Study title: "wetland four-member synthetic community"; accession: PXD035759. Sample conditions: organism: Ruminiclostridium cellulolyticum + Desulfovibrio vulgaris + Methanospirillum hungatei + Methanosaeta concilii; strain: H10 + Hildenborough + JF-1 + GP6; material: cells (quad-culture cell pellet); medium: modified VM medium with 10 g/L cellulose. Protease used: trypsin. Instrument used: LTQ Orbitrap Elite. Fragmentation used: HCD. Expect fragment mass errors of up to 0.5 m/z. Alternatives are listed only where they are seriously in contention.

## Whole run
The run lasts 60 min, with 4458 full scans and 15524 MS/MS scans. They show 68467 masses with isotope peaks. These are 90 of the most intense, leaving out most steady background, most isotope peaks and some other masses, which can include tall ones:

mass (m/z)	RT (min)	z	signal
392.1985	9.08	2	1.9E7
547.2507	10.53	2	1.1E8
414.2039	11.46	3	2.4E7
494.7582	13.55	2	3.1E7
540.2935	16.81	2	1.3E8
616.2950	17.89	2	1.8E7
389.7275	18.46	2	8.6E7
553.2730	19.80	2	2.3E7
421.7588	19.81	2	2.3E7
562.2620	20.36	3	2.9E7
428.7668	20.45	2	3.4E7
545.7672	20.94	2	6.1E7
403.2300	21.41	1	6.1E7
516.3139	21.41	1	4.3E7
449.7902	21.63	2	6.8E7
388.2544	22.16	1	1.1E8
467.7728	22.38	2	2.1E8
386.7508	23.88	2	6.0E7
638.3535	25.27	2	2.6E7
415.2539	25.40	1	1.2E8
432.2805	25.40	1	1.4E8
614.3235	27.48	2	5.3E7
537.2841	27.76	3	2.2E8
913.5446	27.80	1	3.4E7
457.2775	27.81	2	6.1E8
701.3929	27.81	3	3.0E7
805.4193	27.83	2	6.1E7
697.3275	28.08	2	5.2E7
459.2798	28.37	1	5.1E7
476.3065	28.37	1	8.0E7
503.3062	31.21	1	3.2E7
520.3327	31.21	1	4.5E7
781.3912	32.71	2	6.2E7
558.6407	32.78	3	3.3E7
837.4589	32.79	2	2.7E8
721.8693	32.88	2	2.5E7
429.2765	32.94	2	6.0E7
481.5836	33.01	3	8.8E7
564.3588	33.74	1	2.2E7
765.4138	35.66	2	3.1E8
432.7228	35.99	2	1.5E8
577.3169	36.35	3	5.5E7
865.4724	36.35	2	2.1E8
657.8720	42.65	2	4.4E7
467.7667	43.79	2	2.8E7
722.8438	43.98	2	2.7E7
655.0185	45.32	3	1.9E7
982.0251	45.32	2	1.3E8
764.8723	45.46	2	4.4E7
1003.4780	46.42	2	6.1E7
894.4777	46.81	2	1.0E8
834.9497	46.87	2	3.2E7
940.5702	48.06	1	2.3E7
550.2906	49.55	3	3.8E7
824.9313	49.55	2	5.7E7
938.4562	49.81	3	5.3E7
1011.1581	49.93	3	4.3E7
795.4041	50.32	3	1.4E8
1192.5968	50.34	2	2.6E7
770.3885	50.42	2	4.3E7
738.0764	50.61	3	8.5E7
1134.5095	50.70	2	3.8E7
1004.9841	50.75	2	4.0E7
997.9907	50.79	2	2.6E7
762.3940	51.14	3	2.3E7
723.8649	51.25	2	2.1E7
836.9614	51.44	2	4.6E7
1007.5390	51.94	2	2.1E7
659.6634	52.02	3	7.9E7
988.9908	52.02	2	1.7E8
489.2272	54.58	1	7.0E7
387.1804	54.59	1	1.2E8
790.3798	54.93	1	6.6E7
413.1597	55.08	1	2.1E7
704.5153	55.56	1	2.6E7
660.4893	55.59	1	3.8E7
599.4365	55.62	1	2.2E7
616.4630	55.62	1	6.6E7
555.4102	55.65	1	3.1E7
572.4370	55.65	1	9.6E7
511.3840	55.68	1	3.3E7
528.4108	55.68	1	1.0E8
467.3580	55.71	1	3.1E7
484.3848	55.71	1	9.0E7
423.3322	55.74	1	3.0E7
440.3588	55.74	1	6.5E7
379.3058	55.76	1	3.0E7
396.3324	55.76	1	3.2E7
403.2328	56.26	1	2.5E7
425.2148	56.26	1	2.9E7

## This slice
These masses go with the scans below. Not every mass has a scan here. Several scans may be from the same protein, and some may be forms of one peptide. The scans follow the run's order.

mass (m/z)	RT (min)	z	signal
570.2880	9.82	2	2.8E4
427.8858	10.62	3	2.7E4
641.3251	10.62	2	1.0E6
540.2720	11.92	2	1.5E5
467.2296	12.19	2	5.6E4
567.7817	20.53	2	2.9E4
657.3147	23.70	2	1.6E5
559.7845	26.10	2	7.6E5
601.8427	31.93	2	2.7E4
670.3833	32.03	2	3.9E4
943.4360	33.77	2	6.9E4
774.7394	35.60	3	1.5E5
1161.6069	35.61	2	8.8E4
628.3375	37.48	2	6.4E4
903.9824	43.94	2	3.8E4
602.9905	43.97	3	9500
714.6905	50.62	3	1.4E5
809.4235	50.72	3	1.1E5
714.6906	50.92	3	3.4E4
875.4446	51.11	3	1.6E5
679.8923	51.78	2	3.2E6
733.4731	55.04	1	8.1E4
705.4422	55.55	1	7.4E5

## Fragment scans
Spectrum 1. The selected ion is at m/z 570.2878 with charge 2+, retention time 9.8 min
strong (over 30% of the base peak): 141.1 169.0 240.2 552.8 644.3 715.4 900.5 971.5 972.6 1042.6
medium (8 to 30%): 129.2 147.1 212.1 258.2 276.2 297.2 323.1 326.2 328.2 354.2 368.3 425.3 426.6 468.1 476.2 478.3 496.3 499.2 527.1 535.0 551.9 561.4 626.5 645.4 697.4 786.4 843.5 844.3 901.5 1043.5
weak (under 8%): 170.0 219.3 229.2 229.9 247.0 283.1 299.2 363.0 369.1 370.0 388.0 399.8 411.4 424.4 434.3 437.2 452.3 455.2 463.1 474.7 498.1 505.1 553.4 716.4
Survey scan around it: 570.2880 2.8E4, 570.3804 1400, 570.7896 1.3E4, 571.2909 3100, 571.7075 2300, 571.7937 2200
Best hit: PAAGGAAPAAEEK (prob. 99%)
Source protein: Large ribosomal subunit protein bL12 (rplL, B8I5N1)
Fragment assignments:
  129.2 y(1)-H2O
  141.1 a(2)
  147.1 y(1)
  169.0 b(2)
  212.1 a(3)
  240.2 b(3)
  258.2 y(2)-H2O
  276.2 y(2)
  297.2 b(4)
  326.2 a(5)
  354.2 b(5)
  425.3 b(6)
  476.2 y(4)
  478.3 b(7)-H2O
  496.3 b(7)
  561.4 p-H2O²⁺
  644.3 y(6)
  645.4 y(6) M+1
  697.4 y(7)-H2O
  715.4 y(7)
  716.4 y(7) M+1
  786.4 y(8)
  843.5 y(9)
  844.3 y(9) M+1
  900.5 y(10)
  901.5 y(10) M+1
  971.5 y(11)
  972.6 y(11) M+1
  1042.6 y(12)
  1043.5 y(12) M+1

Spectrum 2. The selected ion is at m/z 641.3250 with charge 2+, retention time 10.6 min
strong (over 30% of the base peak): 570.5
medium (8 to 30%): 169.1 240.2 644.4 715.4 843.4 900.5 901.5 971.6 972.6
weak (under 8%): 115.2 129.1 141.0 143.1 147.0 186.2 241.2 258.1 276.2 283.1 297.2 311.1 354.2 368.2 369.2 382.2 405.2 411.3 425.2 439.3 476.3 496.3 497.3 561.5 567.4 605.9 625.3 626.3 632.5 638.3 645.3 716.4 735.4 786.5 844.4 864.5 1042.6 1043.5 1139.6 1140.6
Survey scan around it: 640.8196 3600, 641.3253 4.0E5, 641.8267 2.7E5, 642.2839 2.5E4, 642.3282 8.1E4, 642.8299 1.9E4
Against scan 1, the neutral mass is about 142.07 Da heavier. Shared peaks include that scan's y(4), y(6), y(7), y(8), y(9), y(10), y(11) and y(12). Shifted by that mass: scan 1's b(2) to 311.1 (b(4) here), b(3) to 382.2 (b(5) here), b(4) to 439.3 (b(6) here), b(5) to 496.3 (b(7) here), b(6) to 567.4 (b(8) here).
Best hit: AAPAAGGAAPAAEEK (prob. 99%)
Source protein: Large ribosomal subunit protein bL12 (rplL, B8I5N1)
Fragment assignments:
  143.1 b(2)
  240.2 b(3)
  276.2 y(2)
  283.1 a(4)
  311.1 b(4)
  354.2 a(5)
  382.2 b(5)
  405.2 y(3)
  439.3 b(6)
  476.3 y(4)
  496.3 b(7)
  497.3 b(7) M+1
  561.5 y(13)-H2O²⁺
  567.4 b(8)
  570.5 y(13)²⁺
  605.9 y(14)²⁺
  638.3 b(9)
  644.4 y(6)
  645.3 y(6) M+1
  715.4 y(7)
  716.4 y(7) M+1
  735.4 b(10)
  786.5 y(8)
  843.4 y(9)
  844.4 y(9) M+1
  900.5 y(10)
  901.5 y(10) M+1
  971.6 y(11)
  972.6 y(11) M+1
  1042.6 y(12)
  1043.5 y(12) M+1
  1139.6 y(13)
  1140.6 y(13) M+1

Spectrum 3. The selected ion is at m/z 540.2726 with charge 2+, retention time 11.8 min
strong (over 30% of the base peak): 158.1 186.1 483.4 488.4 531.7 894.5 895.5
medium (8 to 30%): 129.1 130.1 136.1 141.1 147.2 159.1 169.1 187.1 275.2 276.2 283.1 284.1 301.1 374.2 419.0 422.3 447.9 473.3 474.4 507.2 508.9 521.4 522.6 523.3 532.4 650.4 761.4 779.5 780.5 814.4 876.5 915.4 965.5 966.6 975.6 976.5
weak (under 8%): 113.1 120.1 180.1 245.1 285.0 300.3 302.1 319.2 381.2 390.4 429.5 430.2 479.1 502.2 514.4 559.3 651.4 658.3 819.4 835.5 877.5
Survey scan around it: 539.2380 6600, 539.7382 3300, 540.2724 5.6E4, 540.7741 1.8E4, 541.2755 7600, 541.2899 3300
Best hit: NADEEVFKK (prob. 99%)
Source protein: Regulatory protein, MerR (Ccel_0091, B8I4C5)
Fragment assignments:
  120.1 imm F
  129.1 y(1)-H2O
  147.2 y(1)
  158.1 a(2)
  169.1 b(2)-NH3
  186.1 b(2)
  275.2 y(2)
  283.1 b(3)-H2O
  301.1 b(3)
  390.4 y(6)²⁺
  422.3 y(3)
  430.2 b(4)
  447.9 y(7)²⁺
  483.4 y(8)²⁺
  521.4 y(4)
  531.7 p-H2O²⁺
  559.3 b(5)
  650.4 y(5)
  651.4 y(5) M+1
  658.3 b(6)
  761.4 y(6)-H2O
  779.5 y(6)
  780.5 y(6) M+1
  876.5 y(7)-H2O
  894.5 y(7)
  895.5 y(7) M+1
  915.4 b(8)-H2O
  965.5 y(8)
  966.6 y(8) M+1

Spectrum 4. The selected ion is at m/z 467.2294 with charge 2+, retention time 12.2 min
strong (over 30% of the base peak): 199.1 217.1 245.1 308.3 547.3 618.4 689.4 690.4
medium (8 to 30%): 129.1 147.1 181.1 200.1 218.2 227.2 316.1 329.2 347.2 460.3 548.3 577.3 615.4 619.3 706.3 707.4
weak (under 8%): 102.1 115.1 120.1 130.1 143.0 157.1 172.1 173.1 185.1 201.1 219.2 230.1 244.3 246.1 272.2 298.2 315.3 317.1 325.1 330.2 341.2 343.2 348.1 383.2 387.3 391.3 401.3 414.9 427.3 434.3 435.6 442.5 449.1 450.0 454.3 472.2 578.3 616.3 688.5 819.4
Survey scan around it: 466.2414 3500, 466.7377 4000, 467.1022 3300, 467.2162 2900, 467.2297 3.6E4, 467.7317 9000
Best hit: DEAASIEAK (prob. 99%)
Source protein: Large ribosomal subunit protein bL12 (rplL, B8I5N1)
Fragment assignments:
  129.1 y(1)-H2O
  147.1 y(1)
  217.1 a(2)
  218.2 y(2)
  245.1 b(2)
  298.2 b(3)-H2O
  316.1 b(3)
  329.2 y(3)-H2O
  347.2 y(3)
  387.3 b(4)
  460.3 y(4)
  547.3 y(5)
  548.3 y(5) M+1
  618.4 y(6)
  619.3 y(6) M+1
  689.4 y(7)
  690.4 y(7) M+1

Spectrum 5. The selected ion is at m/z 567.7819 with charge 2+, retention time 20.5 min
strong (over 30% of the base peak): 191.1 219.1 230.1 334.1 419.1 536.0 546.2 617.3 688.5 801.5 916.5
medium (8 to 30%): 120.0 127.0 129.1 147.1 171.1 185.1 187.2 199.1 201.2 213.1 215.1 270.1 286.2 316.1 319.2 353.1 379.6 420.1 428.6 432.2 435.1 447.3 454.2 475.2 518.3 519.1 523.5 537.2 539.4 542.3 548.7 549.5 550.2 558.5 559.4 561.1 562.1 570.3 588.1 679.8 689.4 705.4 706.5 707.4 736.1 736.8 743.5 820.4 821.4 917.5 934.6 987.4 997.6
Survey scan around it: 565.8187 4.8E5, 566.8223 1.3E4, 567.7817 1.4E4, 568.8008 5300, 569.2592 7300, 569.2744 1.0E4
Best hit: M[Oxidation]ADIAANLSGR (prob. 99%)
Source protein: Iron-containing alcohol dehydrogenase (Ccel_0894, B8I8N3)
Fragment assignments:
  120.0 a(1)
  191.1 a(2)
  201.2 b(2)-H2O
  215.1 y(2)-NH3
  219.1 b(2)
  316.1 b(3)-H2O
  319.2 y(3)
  334.1 b(3)
  432.2 y(4)
  447.3 b(4)
  518.3 b(5)
  546.2 y(5)
  617.3 y(6)
  688.5 y(7)
  689.4 y(7) M+1
  801.5 y(8)
  916.5 y(9)
  917.5 y(9) M+1
  987.4 y(10)

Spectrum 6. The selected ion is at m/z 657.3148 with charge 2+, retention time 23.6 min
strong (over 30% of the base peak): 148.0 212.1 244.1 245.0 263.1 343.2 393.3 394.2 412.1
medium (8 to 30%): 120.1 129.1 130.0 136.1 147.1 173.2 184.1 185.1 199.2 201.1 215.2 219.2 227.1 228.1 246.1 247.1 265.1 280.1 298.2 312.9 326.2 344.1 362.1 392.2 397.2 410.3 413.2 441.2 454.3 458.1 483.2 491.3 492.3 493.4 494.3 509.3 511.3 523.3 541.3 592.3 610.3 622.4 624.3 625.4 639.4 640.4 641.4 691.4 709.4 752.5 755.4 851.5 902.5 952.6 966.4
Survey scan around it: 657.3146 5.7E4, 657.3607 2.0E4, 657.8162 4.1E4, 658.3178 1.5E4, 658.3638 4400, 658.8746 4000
Best hit: VTPNPTVDQVDE (prob. 99%)
Source protein: Iron-containing alcohol dehydrogenase (Ccel_0894, B8I8N3)
Fragment assignments:
  130.0 y(1)-H2O
  148.0 y(1)
  173.2 a(2)
  201.1 b(2)
  263.1 y(2)
  280.1 b(3)-H2O
  298.2 b(3)
  362.1 y(3)
  394.2 b(4)-H2O
  412.1 b(4)
  491.3 b(5)-H2O
  509.3 b(5)
  592.3 b(6)-H2O
  610.3 b(6)
  691.4 b(7)-H2O
  709.4 b(7)
  902.5 y(8)
  952.6 b(9)

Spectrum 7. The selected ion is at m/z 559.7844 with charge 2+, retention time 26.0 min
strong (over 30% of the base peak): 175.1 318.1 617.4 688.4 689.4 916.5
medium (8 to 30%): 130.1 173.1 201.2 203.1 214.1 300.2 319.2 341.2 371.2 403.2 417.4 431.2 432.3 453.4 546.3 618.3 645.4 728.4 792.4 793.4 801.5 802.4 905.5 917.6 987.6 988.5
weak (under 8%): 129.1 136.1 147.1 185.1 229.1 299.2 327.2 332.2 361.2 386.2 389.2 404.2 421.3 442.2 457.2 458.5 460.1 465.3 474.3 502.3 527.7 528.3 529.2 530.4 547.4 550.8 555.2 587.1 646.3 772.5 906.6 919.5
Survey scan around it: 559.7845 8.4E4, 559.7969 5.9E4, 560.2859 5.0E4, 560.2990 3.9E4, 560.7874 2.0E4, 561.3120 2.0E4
Compared with scan 5, the neutral mass is about 15.99 Da lighter. Shared peaks include scan 5's y(3), y(4), y(5), y(6), y(7), y(8), y(9) and y(10). Moved by the same mass: scan 5's b(2) to 203.1, b(3) to 318.1, b(4) to 431.2, b(5) to 502.3.
Best hit: MADIAANLSGR (prob. 99%)
Source protein: Iron-containing alcohol dehydrogenase (Ccel_0894, B8I8N3)
Fragment assignments:
  175.1 y(1) or a(2)
  185.1 b(2)-H2O
  203.1 b(2)
  214.1 y(2)-H2O
  300.2 b(3)-H2O or y(6)-H2O²⁺
  318.1 b(3)
  319.2 y(3)
  403.2 a(4)
  431.2 b(4)
  432.3 y(4)
  474.3 a(5)
  502.3 b(5)
  528.3 y(5)-H2O
  546.3 y(5)
  547.4 y(5) M+1
  550.8 p-H2O²⁺
  555.2 b(6)-H2O
  617.4 y(6)
  618.3 y(6) M+1
  688.4 y(7)
  689.4 y(7) M+1
  772.5 a(8)
  801.5 y(8)
  802.4 y(8) M+1
  916.5 y(9)
  917.6 y(9) M+1
  987.6 y(10)
  988.5 y(10) M+1

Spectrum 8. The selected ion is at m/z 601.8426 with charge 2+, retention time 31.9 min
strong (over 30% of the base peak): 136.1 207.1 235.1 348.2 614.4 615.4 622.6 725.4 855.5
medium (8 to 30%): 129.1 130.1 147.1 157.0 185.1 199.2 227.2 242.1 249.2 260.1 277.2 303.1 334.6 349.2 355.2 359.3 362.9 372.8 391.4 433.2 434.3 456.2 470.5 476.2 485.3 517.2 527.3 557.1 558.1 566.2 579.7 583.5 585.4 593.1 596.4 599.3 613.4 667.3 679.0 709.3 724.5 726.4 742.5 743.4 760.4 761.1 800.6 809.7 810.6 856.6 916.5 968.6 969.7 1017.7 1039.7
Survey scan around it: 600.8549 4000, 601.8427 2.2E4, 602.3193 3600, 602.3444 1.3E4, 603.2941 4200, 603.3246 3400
Best hit: YAIIQPAADLK (prob. 99%)
Source protein: Cell shape-determining protein MreC (Ccel_2562, B8I6P8)
Fragment assignments:
  147.1 y(1)
  207.1 a(2)
  235.1 b(2)
  260.1 y(2)
  348.2 b(3)
  433.2 a(4)
  517.2 y(5)
  593.1 p-H2O²⁺
  596.4 y(6)-H2O
  614.4 y(6)
  615.4 y(6) M+1
  724.5 y(7)-H2O
  725.4 y(7)-NH3
  726.4 y(7)-NH3 M+1
  742.5 y(7)
  743.4 y(7) M+1
  855.5 y(8)
  856.6 y(8) M+1
  968.6 y(9)
  969.7 y(9) M+1
  1039.7 y(10)

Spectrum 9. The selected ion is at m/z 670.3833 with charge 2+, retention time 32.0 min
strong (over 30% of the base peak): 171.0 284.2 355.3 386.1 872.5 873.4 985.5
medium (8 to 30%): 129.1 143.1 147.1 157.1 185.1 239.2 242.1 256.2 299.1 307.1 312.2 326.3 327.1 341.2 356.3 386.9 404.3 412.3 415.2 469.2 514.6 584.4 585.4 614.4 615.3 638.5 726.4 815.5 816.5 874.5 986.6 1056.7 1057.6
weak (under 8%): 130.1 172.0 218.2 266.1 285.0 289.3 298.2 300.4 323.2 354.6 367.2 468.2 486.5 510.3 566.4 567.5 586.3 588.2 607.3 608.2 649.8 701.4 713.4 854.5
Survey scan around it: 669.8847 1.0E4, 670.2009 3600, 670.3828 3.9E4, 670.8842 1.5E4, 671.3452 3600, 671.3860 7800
Best hit: AVIAIGGGSPIDAAK (prob. 99%)
Source protein: Iron-containing alcohol dehydrogenase (Ccel_0894, B8I8N3)
Fragment assignments:
  129.1 y(1)-H2O
  143.1 a(2)
  147.1 y(1)
  171.0 b(2)
  218.2 y(2)
  256.2 a(3)
  266.1 b(3)-H2O
  284.2 b(3)
  289.3 y(3)
  355.3 b(4)
  356.3 b(4) M+1
  404.3 y(4)
  468.2 b(5)
  614.4 y(6)
  701.4 y(7)
  726.4 b(9)
  815.5 y(9)
  816.5 y(9) M+1
  854.5 y(10)-H2O
  872.5 y(10)
  873.4 y(10) M+1
  985.5 y(11)
  986.6 y(11) M+1
  1056.7 y(12)
  1057.6 y(12) M+1

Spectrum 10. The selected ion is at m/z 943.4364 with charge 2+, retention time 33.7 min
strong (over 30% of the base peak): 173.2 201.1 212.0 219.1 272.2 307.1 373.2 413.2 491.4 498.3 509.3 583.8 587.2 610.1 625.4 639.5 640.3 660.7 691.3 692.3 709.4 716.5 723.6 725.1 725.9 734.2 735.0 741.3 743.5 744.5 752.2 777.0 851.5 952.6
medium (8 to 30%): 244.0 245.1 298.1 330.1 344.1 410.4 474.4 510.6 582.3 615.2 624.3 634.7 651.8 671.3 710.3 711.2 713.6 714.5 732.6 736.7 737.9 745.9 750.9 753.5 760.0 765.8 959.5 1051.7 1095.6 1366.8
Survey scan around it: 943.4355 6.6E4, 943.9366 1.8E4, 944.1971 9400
Relative to scan 6, this peptide measures about 572.24 Da heavier. Shared peaks include that scan's b(2), b(3), b(5), b(7) and b(9).
Best hit: VTPNPTVDQVDEATAEAE (prob. 99%)
Source protein: Iron-containing alcohol dehydrogenase (Ccel_0894, B8I8N3)
Fragment assignments:
  173.2 a(2)
  201.1 b(2)
  219.1 y(2)
  298.1 b(3)
  330.1 y(3)-H2O
  509.3 b(5)
  582.3 a(6)
  691.3 b(7)-H2O
  709.4 b(7)
  710.3 b(7) M+1
  952.6 b(9)
  1051.7 b(10)
  1366.8 b(13)

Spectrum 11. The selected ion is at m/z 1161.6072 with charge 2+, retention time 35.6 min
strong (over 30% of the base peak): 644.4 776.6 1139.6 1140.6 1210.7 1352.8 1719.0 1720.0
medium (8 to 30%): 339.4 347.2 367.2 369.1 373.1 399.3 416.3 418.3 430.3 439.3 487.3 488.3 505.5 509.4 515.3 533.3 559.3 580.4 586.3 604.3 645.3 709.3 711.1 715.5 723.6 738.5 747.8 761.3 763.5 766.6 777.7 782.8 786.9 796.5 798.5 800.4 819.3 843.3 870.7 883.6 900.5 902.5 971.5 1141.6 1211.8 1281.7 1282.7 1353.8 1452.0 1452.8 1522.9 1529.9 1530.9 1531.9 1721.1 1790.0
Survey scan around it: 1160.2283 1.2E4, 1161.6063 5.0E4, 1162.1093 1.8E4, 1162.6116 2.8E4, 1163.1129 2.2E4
Relative to scan 2, the neutral mass is about 1040.56 Da heavier. Recurring here: scan 2's y(6), y(7), y(9), y(10), y(11) and y(13).
Best hit: FGVSAAAPVAVAAAPAAGGAAPAAEEK (prob. 99%)
Source protein: Large ribosomal subunit protein bL12 (rplL, B8I5N1)
Fragment assignments:
  515.3 b(6)-H2O
  533.3 b(6)
  586.3 b(7)-H2O
  604.3 b(7)
  644.4 y(6)
  645.3 y(6) M+1
  715.5 y(7)
  800.4 b(9)
  843.3 y(9)
  883.6 y(10)-NH3
  900.5 y(10)
  971.5 y(11)
  1139.6 y(13)
  1140.6 y(13) M+1
  1210.7 y(14)
  1211.8 y(14) M+1
  1281.7 y(15)
  1282.7 y(15) M+1
  1352.8 y(16)
  1353.8 y(16) M+1
  1522.9 y(18)
  1719.0 y(20)
  1720.0 y(20) M+1
  1790.0 y(21)

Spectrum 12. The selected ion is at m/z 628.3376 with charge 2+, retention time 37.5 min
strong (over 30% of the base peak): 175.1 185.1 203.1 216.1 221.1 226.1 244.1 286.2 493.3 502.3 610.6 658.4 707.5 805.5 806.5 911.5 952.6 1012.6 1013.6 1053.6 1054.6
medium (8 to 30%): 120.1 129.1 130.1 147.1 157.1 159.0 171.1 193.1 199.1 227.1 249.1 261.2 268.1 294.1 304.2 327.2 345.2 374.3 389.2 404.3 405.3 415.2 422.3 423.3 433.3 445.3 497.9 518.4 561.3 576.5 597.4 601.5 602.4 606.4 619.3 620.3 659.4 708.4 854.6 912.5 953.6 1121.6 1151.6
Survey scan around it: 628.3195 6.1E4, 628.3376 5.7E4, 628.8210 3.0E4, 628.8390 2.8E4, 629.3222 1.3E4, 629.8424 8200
Best hit: TTTFFGVGAINK (prob. 99%)
Source protein: Iron-containing alcohol dehydrogenase (Ccel_0894, B8I8N3)
Fragment assignments:
  120.1 imm F
  129.1 y(1)-H2O
  147.1 y(1)
  175.1 a(2)
  185.1 b(2)-H2O
  203.1 b(2)
  244.1 y(2)-NH3
  261.2 y(2)
  286.2 b(3)-H2O
  304.2 b(3)
  374.3 y(3)
  423.3 a(4)
  433.3 b(4)-H2O
  445.3 y(4)
  502.3 y(5)
  601.5 y(6)
  619.3 p-H2O²⁺
  658.4 y(7)
  659.4 y(7) M+1
  805.5 y(8)
  806.5 y(8) M+1
  952.6 y(9)
  953.6 y(9) M+1
  1053.6 y(10)
  1054.6 y(10) M+1

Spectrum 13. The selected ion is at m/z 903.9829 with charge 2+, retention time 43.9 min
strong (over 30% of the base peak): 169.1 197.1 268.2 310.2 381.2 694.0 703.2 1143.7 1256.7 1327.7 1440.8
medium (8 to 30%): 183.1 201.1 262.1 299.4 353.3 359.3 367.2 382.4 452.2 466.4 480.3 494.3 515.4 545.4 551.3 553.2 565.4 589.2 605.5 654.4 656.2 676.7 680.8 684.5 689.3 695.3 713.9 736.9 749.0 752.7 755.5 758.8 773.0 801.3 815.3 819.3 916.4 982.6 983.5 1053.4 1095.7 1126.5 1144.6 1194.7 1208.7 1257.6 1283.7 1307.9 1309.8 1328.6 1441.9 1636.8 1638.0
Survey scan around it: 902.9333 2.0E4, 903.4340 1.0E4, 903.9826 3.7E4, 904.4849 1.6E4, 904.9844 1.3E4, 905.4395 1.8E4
Best hit: AVPVIAINLTHGTGTEVD (prob. 99%)
Source protein: Iron-containing alcohol dehydrogenase (Ccel_0894, B8I8N3)
Fragment assignments:
  268.2 b(3)
  367.2 b(4)
  480.3 b(5)
  515.4 y(10)²⁺
  551.3 b(6)
  565.4 b(11)²⁺
  815.3 y(8)
  819.3 y(16)²⁺
  916.4 y(9)
  1126.5 y(11)-NH3
  1143.7 y(11)
  1144.6 y(11) M+1
  1256.7 y(12)
  1257.6 y(12) M+1
  1327.7 y(13)
  1328.6 y(13) M+1
  1440.8 y(14)
  1441.9 y(14) M+1
  1636.8 y(16)
  1638.0 y(16) M+1

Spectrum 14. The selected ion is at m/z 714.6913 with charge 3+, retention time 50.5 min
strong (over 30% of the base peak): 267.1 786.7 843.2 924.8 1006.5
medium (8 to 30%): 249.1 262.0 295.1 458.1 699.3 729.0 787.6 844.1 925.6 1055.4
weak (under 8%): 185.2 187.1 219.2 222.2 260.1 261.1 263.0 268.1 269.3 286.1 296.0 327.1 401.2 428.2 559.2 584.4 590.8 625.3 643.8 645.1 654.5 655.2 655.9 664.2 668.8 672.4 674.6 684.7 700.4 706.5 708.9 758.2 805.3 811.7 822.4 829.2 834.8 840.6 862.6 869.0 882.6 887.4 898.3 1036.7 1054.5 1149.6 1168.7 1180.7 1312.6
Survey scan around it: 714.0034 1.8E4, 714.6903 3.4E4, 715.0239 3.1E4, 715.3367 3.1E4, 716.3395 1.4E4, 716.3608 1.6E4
Best hit: MYYLDFEPDRIPQDVIK (prob. 99%)
Source protein: Flavin reductase like domain-containing protein (Ccel_1037, B8I9D9)
Fragment assignments:
  260.1 y(2)
  267.1 a(2)
  295.1 b(2)
  458.1 b(3)
  590.8 y(10)²⁺
  699.3 y(6)
  700.4 y(6) M+1
  729.0 y(12)²⁺
  786.7 y(13)²⁺
  805.3 a(6)
  834.8 b(13)²⁺
  843.2 y(14)²⁺
  924.8 y(15)²⁺
  1006.5 y(16)²⁺
  1180.7 y(10)
  1312.6 b(10)-H2O

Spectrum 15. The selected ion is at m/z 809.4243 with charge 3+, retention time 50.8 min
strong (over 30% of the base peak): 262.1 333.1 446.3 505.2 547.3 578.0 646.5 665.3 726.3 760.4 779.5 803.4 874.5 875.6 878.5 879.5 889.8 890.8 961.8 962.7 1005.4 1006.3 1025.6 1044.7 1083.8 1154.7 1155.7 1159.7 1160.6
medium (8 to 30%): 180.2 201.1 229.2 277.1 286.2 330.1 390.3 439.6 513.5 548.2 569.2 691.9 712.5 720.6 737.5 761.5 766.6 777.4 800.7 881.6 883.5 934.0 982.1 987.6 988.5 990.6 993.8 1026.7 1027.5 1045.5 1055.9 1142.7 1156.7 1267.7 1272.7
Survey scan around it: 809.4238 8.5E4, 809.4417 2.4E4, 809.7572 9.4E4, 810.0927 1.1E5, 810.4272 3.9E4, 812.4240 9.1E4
Best hit: SEIVHVNVFEIDGLNNVTIADK (prob. 99%)
Source protein: Bifunctional protein PyrR (pyrR, B8I768)
Fragment assignments:
  262.1 y(2)
  330.1 b(3)
  333.1 y(3)
  390.3 b(7)²⁺
  446.3 y(4)
  513.5 b(9)²⁺
  547.3 y(5)
  548.2 y(5) M+1
  578.0 b(10)²⁺
  646.5 y(6)
  665.3 b(6)
  691.9 b(12)²⁺
  720.6 b(13)²⁺
  737.5 y(20)³⁺
  760.4 y(7)
  761.5 y(7) M+1
  777.4 b(14)²⁺
  779.5 b(7)
  803.4 p-H2O³⁺
  874.5 y(8)
  875.6 y(8) M+1
  878.5 b(8)
  879.5 b(8) M+1
  881.6 y(16)²⁺
  982.1 b(18)-H2O²⁺
  987.6 y(9)
  1025.6 b(9)
  1026.7 b(9) M+1
  1027.5 y(10)-NH3
  1044.7 y(10)
  1045.5 y(10) M+1
  1154.7 b(10)
  1155.7 b(10) M+1
  1159.7 y(11)
  1160.6 y(11) M+1
  1267.7 b(11)
  1272.7 y(12)

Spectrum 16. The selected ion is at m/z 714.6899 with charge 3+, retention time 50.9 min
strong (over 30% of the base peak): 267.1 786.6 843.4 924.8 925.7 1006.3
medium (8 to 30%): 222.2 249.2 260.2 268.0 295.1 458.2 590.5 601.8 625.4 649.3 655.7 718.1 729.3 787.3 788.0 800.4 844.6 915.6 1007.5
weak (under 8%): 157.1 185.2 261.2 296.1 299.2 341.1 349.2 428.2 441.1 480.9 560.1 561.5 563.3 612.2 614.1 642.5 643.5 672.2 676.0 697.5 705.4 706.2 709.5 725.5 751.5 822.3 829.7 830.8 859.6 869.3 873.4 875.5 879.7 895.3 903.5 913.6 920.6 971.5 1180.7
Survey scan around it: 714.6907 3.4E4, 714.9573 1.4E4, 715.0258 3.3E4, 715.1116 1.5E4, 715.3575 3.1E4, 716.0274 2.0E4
Same precursor as scan 14 and at about the same time. The peaks in common include scan 14's b(3), y(2), y(10), y(12)²⁺, y(13)²⁺, y(14)²⁺, y(15)²⁺ and y(16)²⁺.
Best hit: MYYLDFEPDRIPQDVIK (prob. 99%)
Source protein: Flavin reductase like domain-containing protein (Ccel_1037, B8I9D9)
Fragment assignments:
  260.2 y(2)
  267.1 a(2)
  295.1 b(2)
  458.2 b(3)
  655.7 y(11)²⁺
  729.3 y(12)²⁺
  786.6 y(13)²⁺
  843.4 y(14)²⁺
  915.6 y(15)-H2O²⁺
  924.8 y(15)²⁺
  1006.3 y(16)²⁺
  1180.7 y(10)

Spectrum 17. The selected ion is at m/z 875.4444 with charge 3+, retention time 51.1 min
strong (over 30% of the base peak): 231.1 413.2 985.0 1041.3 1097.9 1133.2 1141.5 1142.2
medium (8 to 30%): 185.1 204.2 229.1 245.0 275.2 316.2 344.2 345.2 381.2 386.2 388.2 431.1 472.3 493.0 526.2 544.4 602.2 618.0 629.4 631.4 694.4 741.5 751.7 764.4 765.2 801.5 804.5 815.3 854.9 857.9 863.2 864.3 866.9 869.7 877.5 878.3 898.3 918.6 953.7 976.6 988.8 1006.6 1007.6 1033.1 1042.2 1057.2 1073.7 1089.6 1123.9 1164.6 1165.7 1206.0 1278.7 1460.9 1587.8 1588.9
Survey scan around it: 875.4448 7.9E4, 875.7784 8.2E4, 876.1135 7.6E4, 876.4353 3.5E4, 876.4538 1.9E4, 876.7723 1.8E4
Best hit: DDLSLLNEHPVINGTEINFDIAGK (prob. 99%)
Source protein: Bifunctional protein PyrR (pyrR, B8I768)
Fragment assignments:
  204.2 y(2)
  231.1 b(2)
  275.2 y(3)
  316.2 a(3)
  344.2 b(3)
  388.2 y(4)
  413.2 b(4)-H2O
  431.1 b(4)
  526.2 b(5)-H2O
  544.4 b(5)
  694.4 y(19)³⁺
  764.4 y(7)
  765.2 y(7) M+1
  863.2 y(16)²⁺
  869.7 p-H2O³⁺
  877.5 y(8)
  878.3 y(8) M+1
  918.6 y(17)-H2O²⁺
  985.0 y(18)²⁺
  1006.6 y(9)
  1041.3 y(19)²⁺
  1089.6 y(10)-H2O
  1097.9 y(20)²⁺
  1141.5 y(21)²⁺
  1164.6 y(11)
  1165.7 y(11) M+1
  1278.7 y(12)
  1460.9 b(13)
  1587.8 y(15)
  1588.9 y(15) M+1

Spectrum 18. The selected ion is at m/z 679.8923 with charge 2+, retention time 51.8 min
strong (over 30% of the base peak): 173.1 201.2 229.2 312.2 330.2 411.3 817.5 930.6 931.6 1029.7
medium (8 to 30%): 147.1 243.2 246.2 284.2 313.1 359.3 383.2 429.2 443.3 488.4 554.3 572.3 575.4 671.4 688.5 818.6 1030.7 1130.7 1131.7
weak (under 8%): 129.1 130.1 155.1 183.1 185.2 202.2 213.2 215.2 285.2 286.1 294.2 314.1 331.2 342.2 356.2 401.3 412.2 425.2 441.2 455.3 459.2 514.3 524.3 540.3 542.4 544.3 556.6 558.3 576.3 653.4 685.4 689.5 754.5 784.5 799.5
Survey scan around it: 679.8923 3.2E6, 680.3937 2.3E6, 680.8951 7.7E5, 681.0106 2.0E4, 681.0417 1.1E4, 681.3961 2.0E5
Best hit: N[Deamidated]LTVLELSELVK (prob. 98%)
Source protein: Large ribosomal subunit protein bL12 (rplL, B8I5N1)
Fragment assignments:
  129.1 y(1)-H2O
  130.1 y(1)-NH3
  147.1 y(1)
  201.2 a(2)
  229.2 b(2)
  246.2 y(2)
  312.2 b(3)-H2O
  330.2 b(3)
  342.2 y(3)-NH3
  359.3 y(3)
  401.3 a(4)
  411.3 b(4)-H2O
  429.2 b(4)
  488.4 y(4)
  514.3 a(5)
  524.3 b(5)-H2O
  542.4 b(5)
  558.3 y(5)-NH3
  575.4 y(5)
  576.3 y(5) M+1
  653.4 b(6)-H2O
  688.5 y(6)
  689.5 y(6) M+1
  784.5 b(7)
  799.5 y(7)-H2O
  817.5 y(7)
  818.6 y(7) M+1
  930.6 y(8)
  931.6 y(8) M+1
  1029.7 y(9)
  1030.7 y(9) M+1
  1130.7 y(10)
  1131.7 y(10) M+1

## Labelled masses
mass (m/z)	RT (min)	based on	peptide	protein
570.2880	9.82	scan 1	PAAGGAAPAAEEK	rplL
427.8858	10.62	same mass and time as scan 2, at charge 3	AAPAAGGAAPAAEEK	rplL
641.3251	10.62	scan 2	AAPAAGGAAPAAEEK	rplL
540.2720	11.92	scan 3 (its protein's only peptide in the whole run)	NADEEVFKK	Regulatory protein, MerR (B8I4C5) (rests on one peptide)
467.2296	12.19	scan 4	DEAASIEAK	rplL
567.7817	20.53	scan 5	M[Oxidation]ADIAANLSGR	Iron-containing alcohol dehydrogenase (B8I8N3)
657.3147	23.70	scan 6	VTPNPTVDQVDE	Iron-containing alcohol dehydrogenase (B8I8N3)
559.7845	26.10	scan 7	MADIAANLSGR	Iron-containing alcohol dehydrogenase (B8I8N3)
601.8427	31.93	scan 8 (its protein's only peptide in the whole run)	YAIIQPAADLK	Cell shape-determining protein MreC (B8I6P8) (rests on one peptide)
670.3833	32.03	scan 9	AVIAIGGGSPIDAAK	Iron-containing alcohol dehydrogenase (B8I8N3)
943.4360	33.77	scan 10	VTPNPTVDQVDEATAEAE	Iron-containing alcohol dehydrogenase (B8I8N3)
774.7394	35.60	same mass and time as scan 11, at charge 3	FGVSAAAPVAVAAAPAAGGAAPAAEEK	rplL
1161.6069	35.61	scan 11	FGVSAAAPVAVAAAPAAGGAAPAAEEK	rplL
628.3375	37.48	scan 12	TTTFFGVGAINK	Iron-containing alcohol dehydrogenase (B8I8N3)
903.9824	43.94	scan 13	AVPVIAINLTHGTGTEVD	Iron-containing alcohol dehydrogenase (B8I8N3)
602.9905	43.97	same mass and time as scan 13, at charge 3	AVPVIAINLTHGTGTEVD	Iron-containing alcohol dehydrogenase (B8I8N3)
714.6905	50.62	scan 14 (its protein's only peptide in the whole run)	MYYLDFEPDRIPQDVIK	Flavin reductase like domain-containing protein (B8I9D9) (rests on one peptide)
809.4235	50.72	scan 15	SEIVHVNVFEIDGLNNVTIADK	pyrR
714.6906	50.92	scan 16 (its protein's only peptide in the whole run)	MYYLDFEPDRIPQDVIK	Flavin reductase like domain-containing protein (B8I9D9) (rests on one peptide)
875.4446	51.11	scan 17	DDLSLLNEHPVINGTEINFDIAGK	pyrR
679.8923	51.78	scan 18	N[Deamidated]LTVLELSELVK	rplL
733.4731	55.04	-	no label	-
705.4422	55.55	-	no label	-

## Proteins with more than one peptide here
- Scans 1, 2, 4, 11 and 18: 5 peptides of Large ribosomal subunit protein bL12 (rplL, B8I5N1). These scans cover residues 15-26, 32-58 and 108-116 of its 127 residues.
- Scans 5, 6, 7, 9, 10, 12 and 13: 6 peptides of Iron-containing alcohol dehydrogenase (Ccel_0894, B8I8N3). These scans cover residues 18-40, 80-97, 103-117 and 143-160 of its 399 residues.
- Scans 15 and 17: 2 peptides of Bifunctional protein PyrR (pyrR, B8I768). These scans cover residues 73-96 and 156-177 of its 178 residues.